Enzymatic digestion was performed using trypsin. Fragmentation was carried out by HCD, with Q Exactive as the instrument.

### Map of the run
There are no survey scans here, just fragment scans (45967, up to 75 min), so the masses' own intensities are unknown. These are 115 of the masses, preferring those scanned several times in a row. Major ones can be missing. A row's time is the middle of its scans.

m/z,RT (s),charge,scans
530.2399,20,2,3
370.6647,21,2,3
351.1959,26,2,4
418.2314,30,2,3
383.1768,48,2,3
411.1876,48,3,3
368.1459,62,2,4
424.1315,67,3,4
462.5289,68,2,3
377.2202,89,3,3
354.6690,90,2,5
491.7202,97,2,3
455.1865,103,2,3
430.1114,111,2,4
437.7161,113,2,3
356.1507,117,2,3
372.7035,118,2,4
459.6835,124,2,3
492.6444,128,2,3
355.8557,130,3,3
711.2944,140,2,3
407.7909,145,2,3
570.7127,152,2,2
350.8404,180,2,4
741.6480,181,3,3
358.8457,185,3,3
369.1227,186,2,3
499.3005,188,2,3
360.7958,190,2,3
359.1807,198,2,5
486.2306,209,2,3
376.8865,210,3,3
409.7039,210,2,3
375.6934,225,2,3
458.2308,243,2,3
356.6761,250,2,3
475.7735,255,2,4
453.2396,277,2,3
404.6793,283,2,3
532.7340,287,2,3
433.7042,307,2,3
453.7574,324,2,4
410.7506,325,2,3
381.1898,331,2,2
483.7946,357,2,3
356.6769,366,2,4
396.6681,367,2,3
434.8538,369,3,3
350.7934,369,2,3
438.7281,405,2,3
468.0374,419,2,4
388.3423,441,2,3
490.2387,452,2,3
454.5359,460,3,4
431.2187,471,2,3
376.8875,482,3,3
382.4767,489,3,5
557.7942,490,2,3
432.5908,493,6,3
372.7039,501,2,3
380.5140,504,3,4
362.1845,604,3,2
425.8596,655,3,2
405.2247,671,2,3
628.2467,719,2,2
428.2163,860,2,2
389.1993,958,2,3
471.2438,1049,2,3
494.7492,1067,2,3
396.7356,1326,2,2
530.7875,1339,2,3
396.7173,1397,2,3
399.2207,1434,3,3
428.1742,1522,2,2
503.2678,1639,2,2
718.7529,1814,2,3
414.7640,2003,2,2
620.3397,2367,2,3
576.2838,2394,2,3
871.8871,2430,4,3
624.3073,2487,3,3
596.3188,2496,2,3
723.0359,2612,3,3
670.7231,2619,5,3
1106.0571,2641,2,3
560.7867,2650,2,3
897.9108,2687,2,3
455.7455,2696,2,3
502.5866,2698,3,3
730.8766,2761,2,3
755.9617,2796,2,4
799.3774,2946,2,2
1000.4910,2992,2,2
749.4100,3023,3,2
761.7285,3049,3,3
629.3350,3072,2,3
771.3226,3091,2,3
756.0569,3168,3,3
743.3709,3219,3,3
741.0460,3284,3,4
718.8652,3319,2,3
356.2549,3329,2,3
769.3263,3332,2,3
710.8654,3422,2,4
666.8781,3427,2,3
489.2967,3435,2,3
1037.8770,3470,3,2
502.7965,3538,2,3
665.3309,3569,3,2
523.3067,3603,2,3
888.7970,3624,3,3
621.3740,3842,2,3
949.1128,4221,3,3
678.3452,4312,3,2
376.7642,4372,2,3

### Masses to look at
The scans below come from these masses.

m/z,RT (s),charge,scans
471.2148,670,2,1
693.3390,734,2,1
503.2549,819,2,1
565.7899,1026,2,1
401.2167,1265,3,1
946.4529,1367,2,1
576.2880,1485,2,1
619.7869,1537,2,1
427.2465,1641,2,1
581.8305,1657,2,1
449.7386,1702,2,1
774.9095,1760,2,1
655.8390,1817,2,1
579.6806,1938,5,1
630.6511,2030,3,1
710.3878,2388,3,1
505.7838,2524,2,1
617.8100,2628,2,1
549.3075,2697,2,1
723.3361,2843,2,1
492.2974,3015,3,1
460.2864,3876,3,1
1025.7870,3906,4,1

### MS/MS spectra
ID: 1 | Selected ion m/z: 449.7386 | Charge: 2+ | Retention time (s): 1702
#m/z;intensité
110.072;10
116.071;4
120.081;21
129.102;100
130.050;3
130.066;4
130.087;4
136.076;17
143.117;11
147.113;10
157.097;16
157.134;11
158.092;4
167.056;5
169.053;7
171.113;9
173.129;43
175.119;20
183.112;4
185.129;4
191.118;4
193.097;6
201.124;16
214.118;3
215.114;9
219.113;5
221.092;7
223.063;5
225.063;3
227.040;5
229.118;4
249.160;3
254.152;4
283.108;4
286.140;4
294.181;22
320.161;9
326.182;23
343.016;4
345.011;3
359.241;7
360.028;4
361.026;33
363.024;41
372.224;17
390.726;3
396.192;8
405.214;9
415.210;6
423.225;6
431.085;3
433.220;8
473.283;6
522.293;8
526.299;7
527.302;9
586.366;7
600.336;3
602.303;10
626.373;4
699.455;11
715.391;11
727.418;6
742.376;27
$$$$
Shortlist:
  GVGYVEFK	98%
Fragment matches: a2 129.102 | y6 742.376 | y2 294.181 | F immonium 120.081 | Y immonium 136.076 | b2 157.097 | y1 147.113 | y3-H2O 405.214 | int(VGY) 320.161 | y4 522.293 | y3 423.225 | y1-NH3 130.087 | b3 214.118

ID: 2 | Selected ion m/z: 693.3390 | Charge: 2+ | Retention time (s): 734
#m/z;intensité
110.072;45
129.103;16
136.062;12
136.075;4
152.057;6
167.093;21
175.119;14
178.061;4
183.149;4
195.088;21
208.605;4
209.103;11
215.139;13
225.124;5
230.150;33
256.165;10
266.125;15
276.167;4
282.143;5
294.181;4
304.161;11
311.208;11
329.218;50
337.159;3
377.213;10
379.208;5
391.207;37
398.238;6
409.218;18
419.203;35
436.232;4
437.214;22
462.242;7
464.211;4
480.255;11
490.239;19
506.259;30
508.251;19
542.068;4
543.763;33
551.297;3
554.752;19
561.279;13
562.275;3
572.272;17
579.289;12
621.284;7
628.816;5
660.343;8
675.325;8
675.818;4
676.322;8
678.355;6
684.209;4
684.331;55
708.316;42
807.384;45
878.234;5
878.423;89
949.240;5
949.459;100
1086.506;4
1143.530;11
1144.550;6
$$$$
Shortlist:
  ELGHAAVSDETTR	99%
Fragment matches: y9 949.459 | y8 878.423 | precursor-H2O(2+) 684.331 | y7 807.384 | H immonium 110.072 | y6 708.316 | b4-H2O 419.203 | y10(2+) 543.763 | y4 506.259 | b4 437.214 | int(GH) 195.088 | int(GH-CO) 167.093 | b5 508.251 | b5-H2O 490.239 | a4 409.218 | y11(2+) 572.272 | int(GHA) 266.125 | y1 175.119 | b6-H2O 561.279 | a2 215.139 | b6 579.289 | int(HA) 209.103 | y11 1143.530 | a5 480.255 | y3 377.213 | b7-H2O 660.343 | y5 621.284 | b7 678.355 | y12(2+) 628.816 | b2-H2O 225.124 | int(LGHA) 379.208 | b3-H2O 282.143 | y2 276.167 | int(GHAA) 337.159 | a6 551.297

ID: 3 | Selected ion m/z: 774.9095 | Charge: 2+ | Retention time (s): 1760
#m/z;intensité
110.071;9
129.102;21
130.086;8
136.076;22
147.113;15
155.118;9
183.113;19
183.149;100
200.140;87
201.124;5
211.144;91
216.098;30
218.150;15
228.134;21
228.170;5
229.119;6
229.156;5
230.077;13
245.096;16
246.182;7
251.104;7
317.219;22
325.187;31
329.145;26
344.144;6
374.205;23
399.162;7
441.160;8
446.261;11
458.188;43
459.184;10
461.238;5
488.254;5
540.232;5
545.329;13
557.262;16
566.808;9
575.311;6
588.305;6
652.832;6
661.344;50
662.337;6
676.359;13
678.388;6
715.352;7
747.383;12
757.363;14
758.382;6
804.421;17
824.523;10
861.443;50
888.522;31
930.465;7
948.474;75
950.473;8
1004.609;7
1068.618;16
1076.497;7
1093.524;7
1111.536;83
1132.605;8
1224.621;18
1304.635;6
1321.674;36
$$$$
Shortlist:
  NLPLYSGGATNSQVK	99%
Fragment matches: int(LP-CO) 183.149 | int(LP) 211.144 | a2 200.140 | y11 1111.536 | y10 948.474 | y13(2+) 661.344 | y9 861.443 | y13 1321.674 | b3 325.187 | int(TN) 216.098 | y7(2+) 374.205 | Y immonium 136.076 | y1-H2O 129.102 | b2 228.134 | y12 1224.621 | y8 804.421 | y1 147.113 | y6 676.359 | y1-NH3 130.086 | y11-H2O 1093.524 | y2 246.182 | int(YS) 251.104 | y10-H2O 930.465 | y5 575.311 | y13-NH3(2+) 652.832 | y2-H2O 228.170 | y2-NH3 229.156 | int(PLYS) 461.238

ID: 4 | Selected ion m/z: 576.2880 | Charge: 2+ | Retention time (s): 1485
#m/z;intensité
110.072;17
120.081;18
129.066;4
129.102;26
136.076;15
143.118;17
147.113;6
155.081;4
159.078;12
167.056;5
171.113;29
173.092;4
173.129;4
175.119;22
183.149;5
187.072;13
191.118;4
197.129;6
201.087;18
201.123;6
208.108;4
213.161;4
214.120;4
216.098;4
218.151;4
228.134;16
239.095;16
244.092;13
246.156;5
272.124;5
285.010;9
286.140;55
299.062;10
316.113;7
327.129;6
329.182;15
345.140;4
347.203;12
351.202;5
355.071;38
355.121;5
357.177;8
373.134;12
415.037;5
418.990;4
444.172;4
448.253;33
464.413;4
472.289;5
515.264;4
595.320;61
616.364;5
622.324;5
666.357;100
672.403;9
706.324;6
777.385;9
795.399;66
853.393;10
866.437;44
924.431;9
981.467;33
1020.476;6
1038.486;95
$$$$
Shortlist:
  IGDAEAFTTAR	99%
Fragment matches: y6 666.357 | y10 1038.486 | y7 795.399 | y5 595.320 | b3 286.140 | y8 866.437 | y9 981.467 | y4 448.253 | b2 171.113 | y1 175.119 | int(AE) 201.087 | F immonium 120.081 | a2 143.118 | a4 329.182 | int(DA) 187.072 | int(GDA) 244.092 | int(DA-CO) 159.078 | int(GDAE) 373.134 | y3 347.203 | y7-H2O 777.385 | b4 357.177 | int(DAE) 316.113 | y10-H2O 1020.476 | y2 246.156 | int(AEA) 272.124 | int(TA) 173.092 | int(TA-H2O) 155.081

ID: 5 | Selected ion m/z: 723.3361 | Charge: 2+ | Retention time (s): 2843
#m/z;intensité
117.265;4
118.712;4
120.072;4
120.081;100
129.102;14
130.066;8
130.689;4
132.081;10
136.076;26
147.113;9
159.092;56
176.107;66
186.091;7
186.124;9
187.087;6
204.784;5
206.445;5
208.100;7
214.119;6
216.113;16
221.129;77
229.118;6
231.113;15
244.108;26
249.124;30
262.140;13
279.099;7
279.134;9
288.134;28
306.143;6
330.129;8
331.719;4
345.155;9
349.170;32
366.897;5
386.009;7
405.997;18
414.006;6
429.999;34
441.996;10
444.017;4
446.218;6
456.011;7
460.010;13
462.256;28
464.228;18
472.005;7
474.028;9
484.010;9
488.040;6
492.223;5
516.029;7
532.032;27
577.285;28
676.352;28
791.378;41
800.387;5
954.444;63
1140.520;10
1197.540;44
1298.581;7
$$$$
Shortlist:
  FTGWYDVDLSDK	99%
Fragment matches: F immonium 120.081 | a2 221.129 | y8 954.444 | W immonium 159.092 | y10 1197.540 | y7 791.378 | y3 349.170 | b2 249.124 | y6 676.352 | y5 577.285 | b3-H2O 288.134 | y4 462.256 | Y immonium 136.076 | int(GW) 244.108 | a4 464.228 | int(GW-CO) 216.113 | b2-H2O 231.113 | y1-H2O 129.102 | y2 262.140 | y9 1140.520 | y1 147.113 | int(TGW) 345.155 | int(DVD) 330.129 | y11 1298.581 | int(YD) 279.099 | b3 306.143 | int(DL) 229.118 | b4 492.223

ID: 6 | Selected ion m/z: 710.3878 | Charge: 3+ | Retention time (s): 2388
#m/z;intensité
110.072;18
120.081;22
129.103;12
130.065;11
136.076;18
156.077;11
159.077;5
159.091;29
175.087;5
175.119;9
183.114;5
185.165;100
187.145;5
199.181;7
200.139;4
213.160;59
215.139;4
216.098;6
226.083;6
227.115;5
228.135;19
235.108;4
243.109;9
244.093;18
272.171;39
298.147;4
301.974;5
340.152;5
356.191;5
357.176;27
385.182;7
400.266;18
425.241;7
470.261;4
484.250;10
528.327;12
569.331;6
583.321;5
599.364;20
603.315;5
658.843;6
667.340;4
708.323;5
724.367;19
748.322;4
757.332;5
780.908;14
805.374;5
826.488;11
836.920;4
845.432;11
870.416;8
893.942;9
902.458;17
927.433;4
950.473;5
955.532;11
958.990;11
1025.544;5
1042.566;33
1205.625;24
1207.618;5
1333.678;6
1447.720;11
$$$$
Shortlist:
  VIINELNQYSENLAQKPR	99%
Fragment matches: a2 185.165 | b2 213.160 | y2 272.171 | y9 1042.566 | int(INE) 357.176 | y10 1205.625 | y5 599.364 | y12(2+) 724.367 | int(IN) 228.135 | Y immonium 136.076 | int(NE) 244.093 | y3 400.266 | y15(2+) 902.458 | y13(2+) 780.908 | y4 528.327 | y7 826.488 | y14(2+) 845.432 | y12 1447.720 | y16(2+) 958.990 | y8 955.532 | y15-NH3(2+) 893.942 | int(NQ) 243.109 | y1 175.119 | y11-NH3(2+) 658.843 | int(NE-CO) 216.098 | int(NE-H2O) 226.083 | b5 569.331 | y11 1333.678 | y10(2+) 603.315 | y16-NH3(2+) 950.473 | y9-NH3 1025.544 | int(LNQ) 356.191 | int(IINE) 470.261 | y11(2+) 667.340 | int(IN-CO) 200.139 | y14-NH3(2+) 836.920

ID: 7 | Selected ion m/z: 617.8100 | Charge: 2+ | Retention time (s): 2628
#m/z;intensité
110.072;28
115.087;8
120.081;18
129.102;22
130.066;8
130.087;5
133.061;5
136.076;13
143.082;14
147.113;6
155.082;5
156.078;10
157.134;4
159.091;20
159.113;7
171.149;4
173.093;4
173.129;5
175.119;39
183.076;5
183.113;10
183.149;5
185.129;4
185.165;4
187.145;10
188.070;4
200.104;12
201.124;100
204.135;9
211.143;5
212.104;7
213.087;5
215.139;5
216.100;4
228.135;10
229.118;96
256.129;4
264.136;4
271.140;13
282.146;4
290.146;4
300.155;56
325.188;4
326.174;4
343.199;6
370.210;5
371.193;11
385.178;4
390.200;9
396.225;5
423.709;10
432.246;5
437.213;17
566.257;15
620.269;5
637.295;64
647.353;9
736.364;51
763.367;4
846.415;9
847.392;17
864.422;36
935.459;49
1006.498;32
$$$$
Shortlist:
  DLAAQVAEFDR	99%
Fragment matches: a2 201.124 | b2 229.118 | y5 637.295 | b3 300.155 | y6 736.364 | y8 935.459 | y1 175.119 | y7 864.422 | y9 1006.498 | F immonium 120.081 | y3 437.213 | y7-NH3 847.392 | y4 566.257 | int(AA) 143.082 | int(AAQ) 271.140 | int(AQ) 200.104 | b4 371.193 | int(QV) 228.135 | y7-H2O(2+) 423.709 | y7-H2O 846.415 | int(AA-CO) 115.087 | a4 343.199 | y5-NH3 620.269 | int(AAQV) 370.210 | int(LA) 185.129 | int(LA-CO) 157.134 | b3-H2O 282.146 | y2 290.146

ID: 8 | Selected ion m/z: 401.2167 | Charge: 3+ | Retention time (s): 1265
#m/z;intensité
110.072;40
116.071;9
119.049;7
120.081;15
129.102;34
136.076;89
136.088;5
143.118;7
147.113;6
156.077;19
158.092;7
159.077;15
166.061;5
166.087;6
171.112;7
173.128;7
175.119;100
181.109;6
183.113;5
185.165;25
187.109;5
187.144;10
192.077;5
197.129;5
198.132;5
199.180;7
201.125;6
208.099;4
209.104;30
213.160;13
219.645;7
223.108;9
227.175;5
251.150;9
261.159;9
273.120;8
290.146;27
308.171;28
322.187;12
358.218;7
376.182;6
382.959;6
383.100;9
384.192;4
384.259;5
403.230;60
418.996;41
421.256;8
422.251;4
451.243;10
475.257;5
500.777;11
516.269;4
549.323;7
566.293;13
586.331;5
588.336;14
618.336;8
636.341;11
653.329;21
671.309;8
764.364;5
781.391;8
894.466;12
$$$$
Shortlist:
  VAHLQSYIDR	99%
Fragment matches: y1 175.119 | Y immonium 136.076 | y3 403.230 | H immonium 110.072 | int(AH) 209.104 | b3 308.171 | y2 290.146 | y5 653.329 | y4 566.293 | int(AHL) 322.187 | y7 894.466 | b6 636.341 | int(HL) 251.150 | y2-NH3 273.120 | b6-H2O 618.336 | y6 781.391 | b4 421.256 | y1-NH3 158.092 | a2 143.118 | b5 549.323 | b2 171.112 | int(AH-CO) 181.109 | y6-NH3 764.364 | y8(2+) 516.269

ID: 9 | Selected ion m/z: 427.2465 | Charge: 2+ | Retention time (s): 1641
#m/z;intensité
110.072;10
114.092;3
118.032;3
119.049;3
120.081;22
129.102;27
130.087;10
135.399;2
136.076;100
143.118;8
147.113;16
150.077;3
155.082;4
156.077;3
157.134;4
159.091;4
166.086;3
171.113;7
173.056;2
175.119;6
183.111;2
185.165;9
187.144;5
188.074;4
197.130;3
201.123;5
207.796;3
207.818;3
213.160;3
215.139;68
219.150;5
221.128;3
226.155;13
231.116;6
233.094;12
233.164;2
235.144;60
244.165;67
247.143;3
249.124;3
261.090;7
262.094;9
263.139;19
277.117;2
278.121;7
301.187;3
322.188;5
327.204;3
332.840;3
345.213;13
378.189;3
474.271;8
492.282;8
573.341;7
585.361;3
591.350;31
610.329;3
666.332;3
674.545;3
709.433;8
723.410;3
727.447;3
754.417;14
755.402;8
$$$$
Shortlist:
  VYVFTPK	99%
Fragment matches: Y immonium 136.076 | y2 244.165 | a2 235.144 | y5 591.350 | y1-H2O 129.102 | F immonium 120.081 | b2 263.139 | y1 147.113 | y6 754.417 | y3 345.213 | y2-H2O 226.155 | y1-NH3 130.087 | y4-H2O 474.271 | y4 492.282 | y5-H2O 573.341 | int(VF-CO) 219.150 | int(VF) 247.143 | int(FT) 249.124 | b5 610.329 | int(FT-CO) 221.128 | y3-H2O 327.204

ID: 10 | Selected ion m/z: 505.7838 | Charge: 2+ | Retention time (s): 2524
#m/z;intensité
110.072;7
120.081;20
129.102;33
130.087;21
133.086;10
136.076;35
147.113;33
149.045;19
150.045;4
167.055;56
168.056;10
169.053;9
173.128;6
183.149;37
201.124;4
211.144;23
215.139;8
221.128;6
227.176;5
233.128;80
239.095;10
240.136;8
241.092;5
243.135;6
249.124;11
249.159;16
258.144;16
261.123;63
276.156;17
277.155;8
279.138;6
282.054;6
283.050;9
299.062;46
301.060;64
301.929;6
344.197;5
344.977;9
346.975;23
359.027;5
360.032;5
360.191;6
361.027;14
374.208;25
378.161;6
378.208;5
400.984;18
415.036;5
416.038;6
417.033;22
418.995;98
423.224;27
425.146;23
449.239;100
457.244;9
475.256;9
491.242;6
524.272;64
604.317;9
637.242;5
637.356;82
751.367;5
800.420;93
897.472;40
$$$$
Shortlist:
  LPYITFEK	99%
Fragment matches: y7(2+) 449.239 | y6 800.420 | y5 637.356 | int(PY-CO) 233.128 | y4 524.272 | int(PY) 261.123 | y7 897.472 | a2 183.149 | Y immonium 136.076 | y1 147.113 | y1-H2O 129.102 | y3 423.224 | b3 374.208 | b2 211.144 | y1-NH3 130.087 | F immonium 120.081 | y2 276.156 | int(YI-CO) 249.159 | y2-H2O 258.144 | int(TF) 249.124 | int(PYIT) 475.256 | int(YI) 277.155 | int(IT) 215.139 | int(TF-CO) 221.128 | int(PYITFE) 751.367

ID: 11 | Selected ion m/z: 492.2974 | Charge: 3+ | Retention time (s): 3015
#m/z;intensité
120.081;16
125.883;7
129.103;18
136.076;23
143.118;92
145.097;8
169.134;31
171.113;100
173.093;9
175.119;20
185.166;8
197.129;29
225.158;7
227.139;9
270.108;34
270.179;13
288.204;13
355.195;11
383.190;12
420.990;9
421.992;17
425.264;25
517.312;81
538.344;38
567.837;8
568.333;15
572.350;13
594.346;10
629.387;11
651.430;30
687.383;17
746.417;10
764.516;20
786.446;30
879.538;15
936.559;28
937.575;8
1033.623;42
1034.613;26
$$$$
Shortlist:
  VAVATPGDILLHIR	99%
Fragment matches: b2 171.113 | a2 143.118 | y9(2+) 517.312 | y9 1033.623 | y4 538.344 | int(PGD) 270.108 | y5 651.430 | y8 936.559 | y3 425.264 | y1 175.119 | y6 764.516 | y7 879.538 | b3 270.179 | y2 288.204 | int(PGDI) 383.190 | b12(2+) 594.346 | int(AT) 173.093 | y10(2+) 567.837 | int(AT-CO) 145.097

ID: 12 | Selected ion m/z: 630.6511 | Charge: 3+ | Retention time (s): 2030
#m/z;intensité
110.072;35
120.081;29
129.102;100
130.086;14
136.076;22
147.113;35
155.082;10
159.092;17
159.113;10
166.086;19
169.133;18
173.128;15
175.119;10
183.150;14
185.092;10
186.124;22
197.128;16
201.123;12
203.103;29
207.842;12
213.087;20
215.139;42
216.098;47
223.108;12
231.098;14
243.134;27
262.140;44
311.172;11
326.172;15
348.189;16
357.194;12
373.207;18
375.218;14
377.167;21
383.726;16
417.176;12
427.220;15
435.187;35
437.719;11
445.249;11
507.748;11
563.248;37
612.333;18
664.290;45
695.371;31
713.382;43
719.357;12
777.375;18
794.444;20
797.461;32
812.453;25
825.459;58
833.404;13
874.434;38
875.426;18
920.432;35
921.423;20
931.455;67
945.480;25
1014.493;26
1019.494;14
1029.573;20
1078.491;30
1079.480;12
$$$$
Shortlist:
  TGKPVETVM(ox)GPLTWDDK	99%
Fragment matches: y1-H2O 129.102 | y8 931.455 | y5 664.290 | y2 262.140 | b7 713.382 | y7 874.434 | y4 563.248 | y1 147.113 | b7-H2O 695.371 | y9 1078.491 | y9-CH4SO 1014.493 | b8 812.453 | y3 377.167 | b8-H2O 794.444 | b6 612.333 | y6 777.375 | W immonium 159.092 | b7-H2O(2+) 348.189 | int(PVE) 326.172 | int(PVET) 427.220 | y1-NH3 130.086 | b7(2+) 357.194 | y7(2+) 437.719
Probable co-eluting peptide: ELVSNASDALDK, 2+, precursor 631.32. Ions: b2 243.134 | y7 719.357 | y8 833.404 | y9 920.432 | y10 1019.494

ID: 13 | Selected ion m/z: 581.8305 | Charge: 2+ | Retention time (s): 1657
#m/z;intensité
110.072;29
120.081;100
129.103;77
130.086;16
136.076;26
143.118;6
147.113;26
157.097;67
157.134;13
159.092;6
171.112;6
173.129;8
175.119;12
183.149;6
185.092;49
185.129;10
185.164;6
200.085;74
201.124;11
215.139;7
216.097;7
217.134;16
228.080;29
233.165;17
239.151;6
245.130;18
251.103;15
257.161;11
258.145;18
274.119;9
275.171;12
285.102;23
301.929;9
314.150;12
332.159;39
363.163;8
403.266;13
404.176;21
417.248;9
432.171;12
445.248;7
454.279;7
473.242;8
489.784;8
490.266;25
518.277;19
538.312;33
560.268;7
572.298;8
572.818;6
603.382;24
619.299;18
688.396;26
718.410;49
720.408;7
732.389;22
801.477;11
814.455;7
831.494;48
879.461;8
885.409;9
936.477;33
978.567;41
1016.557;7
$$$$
Shortlist:
  SPFLDSLKQK	99%
Fragment matches: F immonium 120.081 | y1-H2O 129.103 | a2 157.097 | y6 718.410 | b2 185.092 | y7 831.494 | y8 978.567 | b3 332.159 | y9(2+) 538.312 | y1 147.113 | y5 603.382 | int(PF) 245.130 | y2-NH3 258.145 | int(PF-CO) 217.134 | y1-NH3 130.086 | y3 403.266 | b3-H2O 314.150 | y2 275.171 | y2-H2O 257.161 | int(SL) 201.124 | a4 417.248 | y8(2+) 489.784 | int(SL-CO) 173.129 | int(PFLD) 473.242 | b9 1016.557 | b5 560.268 | y7-NH3 814.455 | b4 445.248 | precursor-H2O(2+) 572.818

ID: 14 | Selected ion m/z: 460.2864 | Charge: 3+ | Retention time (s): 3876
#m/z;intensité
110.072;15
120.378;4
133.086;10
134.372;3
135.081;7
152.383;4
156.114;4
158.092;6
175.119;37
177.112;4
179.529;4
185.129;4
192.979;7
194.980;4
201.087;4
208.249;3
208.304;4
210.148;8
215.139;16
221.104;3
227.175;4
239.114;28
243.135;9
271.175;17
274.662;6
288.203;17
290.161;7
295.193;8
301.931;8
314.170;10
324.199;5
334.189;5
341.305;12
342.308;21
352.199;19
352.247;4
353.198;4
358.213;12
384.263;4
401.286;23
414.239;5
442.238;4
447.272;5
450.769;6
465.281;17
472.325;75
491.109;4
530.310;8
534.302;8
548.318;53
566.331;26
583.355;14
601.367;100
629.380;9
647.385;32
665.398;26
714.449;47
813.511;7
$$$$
Shortlist:
  HTLITVLEALLR	99%
Fragment matches: y5 601.367 | y4 472.325 | b5-H2O 548.318 | y6 714.449 | y1 175.119 | b6-H2O 647.385 | b2 239.114 | b5 566.331 | b6 665.398 | y3 401.286 | b3 352.199 | y2 288.203 | y2-NH3 271.175 | b4 465.281 | int(TL) 215.139 | H immonium 110.072 | y5-H2O 583.355 | int(LEA) 314.170 | int(LE) 243.135 | y7 813.511 | y1-NH3 158.092 | b5-H2O(2+) 274.662 | a3 324.199 | b3-H2O 334.189 | b4-H2O 447.272 | int(EA) 201.087 | y3-NH3 384.263 | int(AL) 185.129 | int(LI) 227.175 | b2-H2O 221.104

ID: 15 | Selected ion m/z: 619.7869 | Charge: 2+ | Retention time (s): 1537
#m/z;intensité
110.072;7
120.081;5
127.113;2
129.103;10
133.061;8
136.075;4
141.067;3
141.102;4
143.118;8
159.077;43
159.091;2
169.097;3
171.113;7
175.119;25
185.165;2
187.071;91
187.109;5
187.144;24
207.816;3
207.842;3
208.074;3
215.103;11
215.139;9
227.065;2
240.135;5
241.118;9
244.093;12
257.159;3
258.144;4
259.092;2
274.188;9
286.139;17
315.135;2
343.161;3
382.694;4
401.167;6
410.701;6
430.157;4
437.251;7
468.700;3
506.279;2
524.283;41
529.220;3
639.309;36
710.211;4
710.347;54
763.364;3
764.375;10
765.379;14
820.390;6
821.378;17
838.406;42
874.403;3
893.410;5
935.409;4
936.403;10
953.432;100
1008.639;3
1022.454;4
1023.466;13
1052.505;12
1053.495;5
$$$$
Shortlist:
  DAVDQADSYVR	99%
Fragment matches: y8 953.432 | b2 187.071 | y6 710.347 | a2 159.077 | y7 838.406 | y4 524.283 | y5 639.309 | y1 175.119 | b3 286.139 | y7-NH3 821.378 | y9 1052.505 | int(DQ) 244.093 | int(VD) 215.103 | y8-NH3 936.403 | y2 274.188 | int(AV-CO) 143.118 | int(AV) 171.113 | y3 437.251 | b4 401.167 | y7-H2O 820.390 | y7-H2O(2+) 410.701 | int(VD-CO) 187.109 | a3 258.144 | Y immonium 136.075 | int(DQAD) 430.157 | int(VDQ) 343.161 | y2-NH3 257.159

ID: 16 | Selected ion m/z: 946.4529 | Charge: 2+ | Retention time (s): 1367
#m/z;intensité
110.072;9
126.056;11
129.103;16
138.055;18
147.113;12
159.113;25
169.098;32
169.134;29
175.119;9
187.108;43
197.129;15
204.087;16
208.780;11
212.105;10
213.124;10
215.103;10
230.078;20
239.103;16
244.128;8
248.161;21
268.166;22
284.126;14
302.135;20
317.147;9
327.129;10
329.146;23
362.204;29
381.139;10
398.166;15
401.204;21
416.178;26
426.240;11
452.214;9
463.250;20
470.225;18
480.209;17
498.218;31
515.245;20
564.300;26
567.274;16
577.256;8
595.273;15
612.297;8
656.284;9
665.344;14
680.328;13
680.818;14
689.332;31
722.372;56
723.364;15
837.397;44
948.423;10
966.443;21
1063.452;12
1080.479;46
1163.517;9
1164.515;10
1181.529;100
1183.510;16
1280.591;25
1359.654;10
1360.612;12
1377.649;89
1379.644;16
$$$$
Shortlist:
  VSVDNPVTNEDGTTTNTK	99%
Fragment matches: y11 1181.529 | y13 1377.649 | y7 722.372 | y10 1080.479 | y8 837.397 | b2 187.108 | b2-H2O 169.098 | y13(2+) 689.332 | b5-NH3 498.218 | int(PV-CO) 169.134 | y3 362.204 | int(SVDN) 416.178 | y5 564.300 | y12 1280.591 | a2 159.113 | int(VDN) 329.146 | b3-H2O 268.166 | y2 248.161 | b4 401.204 | y9 966.443 | b5 515.245 | int(DN) 230.078 | y4 463.250 | int(SVD) 302.135 | y1-H2O 129.103 | b6-NH3 595.273 | int(PV) 197.129 | int(SVD-H2O) 284.126 | y13-NH3(2+) 680.818 | y6 665.344 | y13-H2O(2+) 680.328 | y1 147.113 | y13-NH3 1360.612 | y10-NH3 1063.452 | y9-H2O 948.423 | y13-H2O 1359.654 | y11-NH3 1164.515 | int(DNP) 327.129 | int(NP) 212.105 | int(VD) 215.103 | int(TTN) 317.147 | int(PVTNED) 656.284 | y11-H2O 1163.517 | b6 612.297

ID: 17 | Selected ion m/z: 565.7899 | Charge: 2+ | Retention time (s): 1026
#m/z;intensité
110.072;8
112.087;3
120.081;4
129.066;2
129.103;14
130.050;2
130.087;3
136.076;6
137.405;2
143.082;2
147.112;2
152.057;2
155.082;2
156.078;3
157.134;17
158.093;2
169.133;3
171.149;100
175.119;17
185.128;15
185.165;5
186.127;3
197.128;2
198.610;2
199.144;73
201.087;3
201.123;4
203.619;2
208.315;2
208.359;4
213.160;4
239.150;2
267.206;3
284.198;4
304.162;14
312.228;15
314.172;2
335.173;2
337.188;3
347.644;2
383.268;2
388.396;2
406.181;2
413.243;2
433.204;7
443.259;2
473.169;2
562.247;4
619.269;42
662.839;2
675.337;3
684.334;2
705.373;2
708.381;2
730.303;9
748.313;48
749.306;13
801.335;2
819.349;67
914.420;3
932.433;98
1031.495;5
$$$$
Shortlist:
  VVLAEGEEER	99%
Fragment matches: a2 171.149 | y8 932.433 | b2 199.144 | y7 819.349 | y6 748.313 | y5 619.269 | y1 175.119 | int(LA-CO) 157.134 | int(LA) 185.128 | b3 312.228 | y2 304.162 | y6-H2O 730.303 | y3 433.204 | int(VL-CO) 185.165 | y9 1031.495 | int(VL) 213.160 | y4 562.247 | int(VLA) 284.198 | int(AE) 201.087 | y8-H2O 914.420 | R-NH3 immonium 112.087 | y1-NH3 158.093 | b4 383.268 | int(VLAE) 413.243 | y7-H2O 801.335 | int(LAE) 314.172

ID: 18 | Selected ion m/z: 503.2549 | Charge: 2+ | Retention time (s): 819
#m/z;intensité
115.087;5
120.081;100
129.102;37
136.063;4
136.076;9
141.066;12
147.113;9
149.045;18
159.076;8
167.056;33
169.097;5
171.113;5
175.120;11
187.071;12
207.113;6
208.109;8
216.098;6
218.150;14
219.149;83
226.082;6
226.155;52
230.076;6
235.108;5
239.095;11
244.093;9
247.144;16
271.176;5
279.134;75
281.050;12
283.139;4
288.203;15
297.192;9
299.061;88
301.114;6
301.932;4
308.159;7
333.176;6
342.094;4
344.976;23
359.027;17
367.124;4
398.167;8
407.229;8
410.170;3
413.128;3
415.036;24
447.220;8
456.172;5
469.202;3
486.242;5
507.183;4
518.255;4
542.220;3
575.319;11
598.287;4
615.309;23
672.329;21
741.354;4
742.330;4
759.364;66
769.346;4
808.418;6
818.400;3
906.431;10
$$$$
Shortlist:
  VFSGPANDAK	99%
Fragment matches: F immonium 120.081 | a2 219.149 | y8 759.364 | y1-H2O 129.102 | y6 615.309 | y7 672.329 | b2 247.144 | y2 218.150 | y9 906.431 | y1 147.113 | int(PAND) 398.167 | y4 447.220 | y6(2+) 308.159 | int(AND) 301.114 | y3 333.176 | int(PAN) 283.139 | y5 518.255 | y8-NH3 742.330 | y6-NH3 598.287 | y8-H2O 741.354 | int(PANDA) 469.202

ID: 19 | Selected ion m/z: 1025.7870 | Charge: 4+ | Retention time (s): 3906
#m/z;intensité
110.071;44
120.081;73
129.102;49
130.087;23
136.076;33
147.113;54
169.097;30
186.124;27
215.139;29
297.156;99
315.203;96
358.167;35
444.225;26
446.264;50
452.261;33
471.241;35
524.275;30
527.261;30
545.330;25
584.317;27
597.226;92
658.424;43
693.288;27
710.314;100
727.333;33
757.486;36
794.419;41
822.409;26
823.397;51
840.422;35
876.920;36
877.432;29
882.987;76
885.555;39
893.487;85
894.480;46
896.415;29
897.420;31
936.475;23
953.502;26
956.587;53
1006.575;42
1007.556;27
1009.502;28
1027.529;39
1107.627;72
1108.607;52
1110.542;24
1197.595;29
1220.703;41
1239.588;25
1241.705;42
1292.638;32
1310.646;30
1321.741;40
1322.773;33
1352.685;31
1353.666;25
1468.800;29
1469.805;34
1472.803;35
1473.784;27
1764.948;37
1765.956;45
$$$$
Shortlist:
  ISEETHQALTELSQNAGYPITETLSGSGDLAQVLVDAIK as its M+1 isotope	80%
  ISEETHQALTELSQN(deam)AGYPITETLSGSGDLAQVLVDAIK	5%
  something unlisted	15%
The 1 Da shift has two readings: isotope or deamidation.
Fragment matches, taking the likeliest candidate: y1 147.113 | y9 956.587 | y4 446.264 | y1-H2O 129.102 | H immonium 110.071 | y6 658.424 | y12 1241.705 | y8 885.555 | b16(2+) 876.920 | y7 757.486 | y15 1472.803 | Y immonium 136.076 | b8 M+1 897.420 | b12 1352.685 | b8 896.415 | b9 1009.502 | b11 1239.588 | y5 545.330 | b10 1110.542 | y1-NH3 130.087

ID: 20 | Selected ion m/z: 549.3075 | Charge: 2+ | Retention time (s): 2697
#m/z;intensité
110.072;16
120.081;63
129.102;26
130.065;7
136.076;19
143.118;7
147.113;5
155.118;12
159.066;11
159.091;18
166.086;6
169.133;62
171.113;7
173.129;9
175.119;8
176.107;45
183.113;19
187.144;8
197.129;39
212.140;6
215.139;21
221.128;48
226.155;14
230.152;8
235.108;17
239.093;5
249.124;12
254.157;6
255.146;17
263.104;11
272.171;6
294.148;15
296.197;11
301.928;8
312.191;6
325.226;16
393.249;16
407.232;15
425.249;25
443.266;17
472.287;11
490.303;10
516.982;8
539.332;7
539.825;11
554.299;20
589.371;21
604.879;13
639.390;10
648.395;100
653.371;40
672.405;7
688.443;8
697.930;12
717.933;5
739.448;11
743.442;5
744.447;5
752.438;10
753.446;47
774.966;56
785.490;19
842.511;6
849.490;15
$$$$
Shortlist:
  FTPVVFIM(ox)K	99%
Fragment matches: F immonium 120.081 | a2 221.128 | y5 653.371 | y1-H2O 129.102 | y7(2+) 425.249 | y5-CH4SO 589.371 | y4 554.299 | y7-CH4SO 785.490 | int(PVVF) 443.266 | y7-CH4SO(2+) 393.249 | y2 294.148 | y7 849.490 | y3 407.232 | b2 249.124 | int(PVV) 296.197 | y6 752.438 | y4-CH4SO 490.303 | y6-CH4SO 688.443 | y2-CH4SO 230.152 | y1 147.113

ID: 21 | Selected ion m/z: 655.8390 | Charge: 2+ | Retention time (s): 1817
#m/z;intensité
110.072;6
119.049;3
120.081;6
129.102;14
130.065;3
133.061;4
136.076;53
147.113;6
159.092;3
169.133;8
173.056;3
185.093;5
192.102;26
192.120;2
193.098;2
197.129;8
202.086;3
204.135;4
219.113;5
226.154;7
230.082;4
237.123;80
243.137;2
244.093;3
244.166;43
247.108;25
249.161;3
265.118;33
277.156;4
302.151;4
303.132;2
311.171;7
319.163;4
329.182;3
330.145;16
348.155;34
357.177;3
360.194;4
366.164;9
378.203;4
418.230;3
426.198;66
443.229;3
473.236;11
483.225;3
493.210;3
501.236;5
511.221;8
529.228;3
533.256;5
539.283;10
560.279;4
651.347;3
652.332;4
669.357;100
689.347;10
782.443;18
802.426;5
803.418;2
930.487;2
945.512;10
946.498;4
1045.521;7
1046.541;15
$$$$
Shortlist:
  YTTYIPVNDPK	99%
Fragment matches: y6 669.357 | a2 237.123 | int(PVND) 426.198 | Y immonium 136.076 | y2 244.166 | b3-H2O 348.155 | b2 265.118 | b2-H2O 247.108 | y7 782.443 | y9 1046.541 | y1-H2O 129.102 | y4 473.236 | y8 945.512 | b3 366.164 | int(PV) 197.129 | b4-H2O 511.221 | int(PV-CO) 169.133 | y2-H2O 226.154 | int(PVN) 311.171 | y1 147.113 | a4 501.236 | int(YI) 277.156 | y6-NH3 652.332 | int(TYI-H2O) 360.194 | int(TYI) 378.203 | int(YI-CO) 249.161 | y6-H2O 651.347 | b4 529.228

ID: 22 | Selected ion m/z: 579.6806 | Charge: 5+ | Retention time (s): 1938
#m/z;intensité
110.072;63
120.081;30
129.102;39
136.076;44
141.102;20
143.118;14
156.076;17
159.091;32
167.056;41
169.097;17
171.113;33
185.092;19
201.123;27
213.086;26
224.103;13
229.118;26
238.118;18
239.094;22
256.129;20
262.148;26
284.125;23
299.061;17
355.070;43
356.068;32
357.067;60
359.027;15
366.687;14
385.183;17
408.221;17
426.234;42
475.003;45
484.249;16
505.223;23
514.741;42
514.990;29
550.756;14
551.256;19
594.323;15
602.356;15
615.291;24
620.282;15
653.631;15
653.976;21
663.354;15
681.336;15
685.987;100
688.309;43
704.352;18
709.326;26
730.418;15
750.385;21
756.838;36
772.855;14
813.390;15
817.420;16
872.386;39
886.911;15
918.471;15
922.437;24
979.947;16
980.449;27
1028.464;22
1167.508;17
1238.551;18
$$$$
Shortlist:
  LGPSAPASSAPDAFLHHASAHYENQYR	99%
Fragment matches: y17(3+) 685.987 | H immonium 110.072 | Y immonium 136.076 | y11(2+) 688.309 | b5 426.234 | y6 872.386 | y12(2+) 756.838 | b2 171.113 | F immonium 120.081 | y16(2+) M+1 980.449 | y5 709.326 | int(PD) 213.086 | y15(2+) 922.437 | y15(3+) 615.291 | y7(2+) 505.223 | int(APD) 284.125 | y17(2+) 1028.464 | b9-H2O 750.385 | int(PSA) 256.129 | int(AP-CO) 141.102 | int(PS) 185.092 | y10 1238.551 | int(PSA-H2O) 238.118 | b5-H2O 408.221 | int(AP) 169.097 | y9 1167.508 | y16(2+) 979.947 | y13(2+) 813.390 | int(PDAFLH) 681.336 | b7 594.323 | b8-H2O 663.354 | y16(3+) 653.631 | y14(2+) 886.911 | b11-H2O 918.471 | a2 143.118

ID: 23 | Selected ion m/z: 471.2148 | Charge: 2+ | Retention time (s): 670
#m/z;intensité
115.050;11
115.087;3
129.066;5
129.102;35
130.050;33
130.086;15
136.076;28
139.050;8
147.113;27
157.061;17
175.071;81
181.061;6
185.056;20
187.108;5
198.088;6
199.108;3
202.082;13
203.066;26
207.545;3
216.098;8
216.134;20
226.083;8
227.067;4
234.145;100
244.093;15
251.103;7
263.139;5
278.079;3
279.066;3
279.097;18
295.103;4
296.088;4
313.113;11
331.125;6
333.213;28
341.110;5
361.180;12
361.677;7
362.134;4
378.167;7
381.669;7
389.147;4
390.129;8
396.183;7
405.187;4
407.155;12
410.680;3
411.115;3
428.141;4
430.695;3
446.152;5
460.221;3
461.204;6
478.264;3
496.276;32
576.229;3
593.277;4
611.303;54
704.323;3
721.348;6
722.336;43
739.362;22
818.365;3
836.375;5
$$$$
Shortlist:
  DSQDYVSK	99%
Fragment matches: y2 234.145 | a2 175.071 | y5 611.303 | y6-NH3 722.336 | y1-H2O 129.102 | y4 496.276 | y3 333.213 | Y immonium 136.076 | y1 147.113 | b2 203.066 | y6 739.362 | y2-H2O 216.134 | b2-H2O 185.056 | int(DY) 279.097 | int(QD) 244.093 | y1-NH3 130.086 | y6-H2O(2+) 361.180 | int(QDY) 407.155 | b3-H2O 313.113 | int(SQ) 216.098 | int(DY-CO) 251.103 | int(DYV) 378.167 | y6-H2O 721.348 | b3 331.125 | int(SQ-H2O) 198.088 | b4 446.152 | int(VS) 187.108 | int(YV) 263.139 | b4-H2O 428.141 | y7-NH3(2+) 405.187 | y4-H2O 478.264

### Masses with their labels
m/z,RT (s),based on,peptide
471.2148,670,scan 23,DSQDYVSK
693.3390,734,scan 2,ELGHAAVSDETTR
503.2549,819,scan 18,VFSGPANDAK
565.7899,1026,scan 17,VVLAEGEEER
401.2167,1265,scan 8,VAHLQSYIDR
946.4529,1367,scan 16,VSVDNPVTNEDGTTTNTK
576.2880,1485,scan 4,IGDAEAFTTAR
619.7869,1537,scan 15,DAVDQADSYVR
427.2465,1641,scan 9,VYVFTPK
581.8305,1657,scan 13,SPFLDSLKQK
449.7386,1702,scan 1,GVGYVEFK
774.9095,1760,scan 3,NLPLYSGGATNSQVK
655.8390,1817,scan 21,YTTYIPVNDPK
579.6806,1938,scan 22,LGPSAPASSAPDAFLHHASAHYENQYR
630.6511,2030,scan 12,TGKPVETVM(ox)GPLTWDDK
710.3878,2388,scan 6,VIINELNQYSENLAQKPR
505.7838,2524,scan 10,LPYITFEK
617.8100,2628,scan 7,DLAAQVAEFDR
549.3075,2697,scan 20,FTPVVFIM(ox)K
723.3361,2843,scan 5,FTGWYDVDLSDK
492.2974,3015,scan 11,VAVATPGDILLHIR
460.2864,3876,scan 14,HTLITVLEALLR
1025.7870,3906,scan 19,ISEETHQALTELSQNAGYPITETLSGSGDLAQVLVDAIK as its M+1 isotope (uncertain)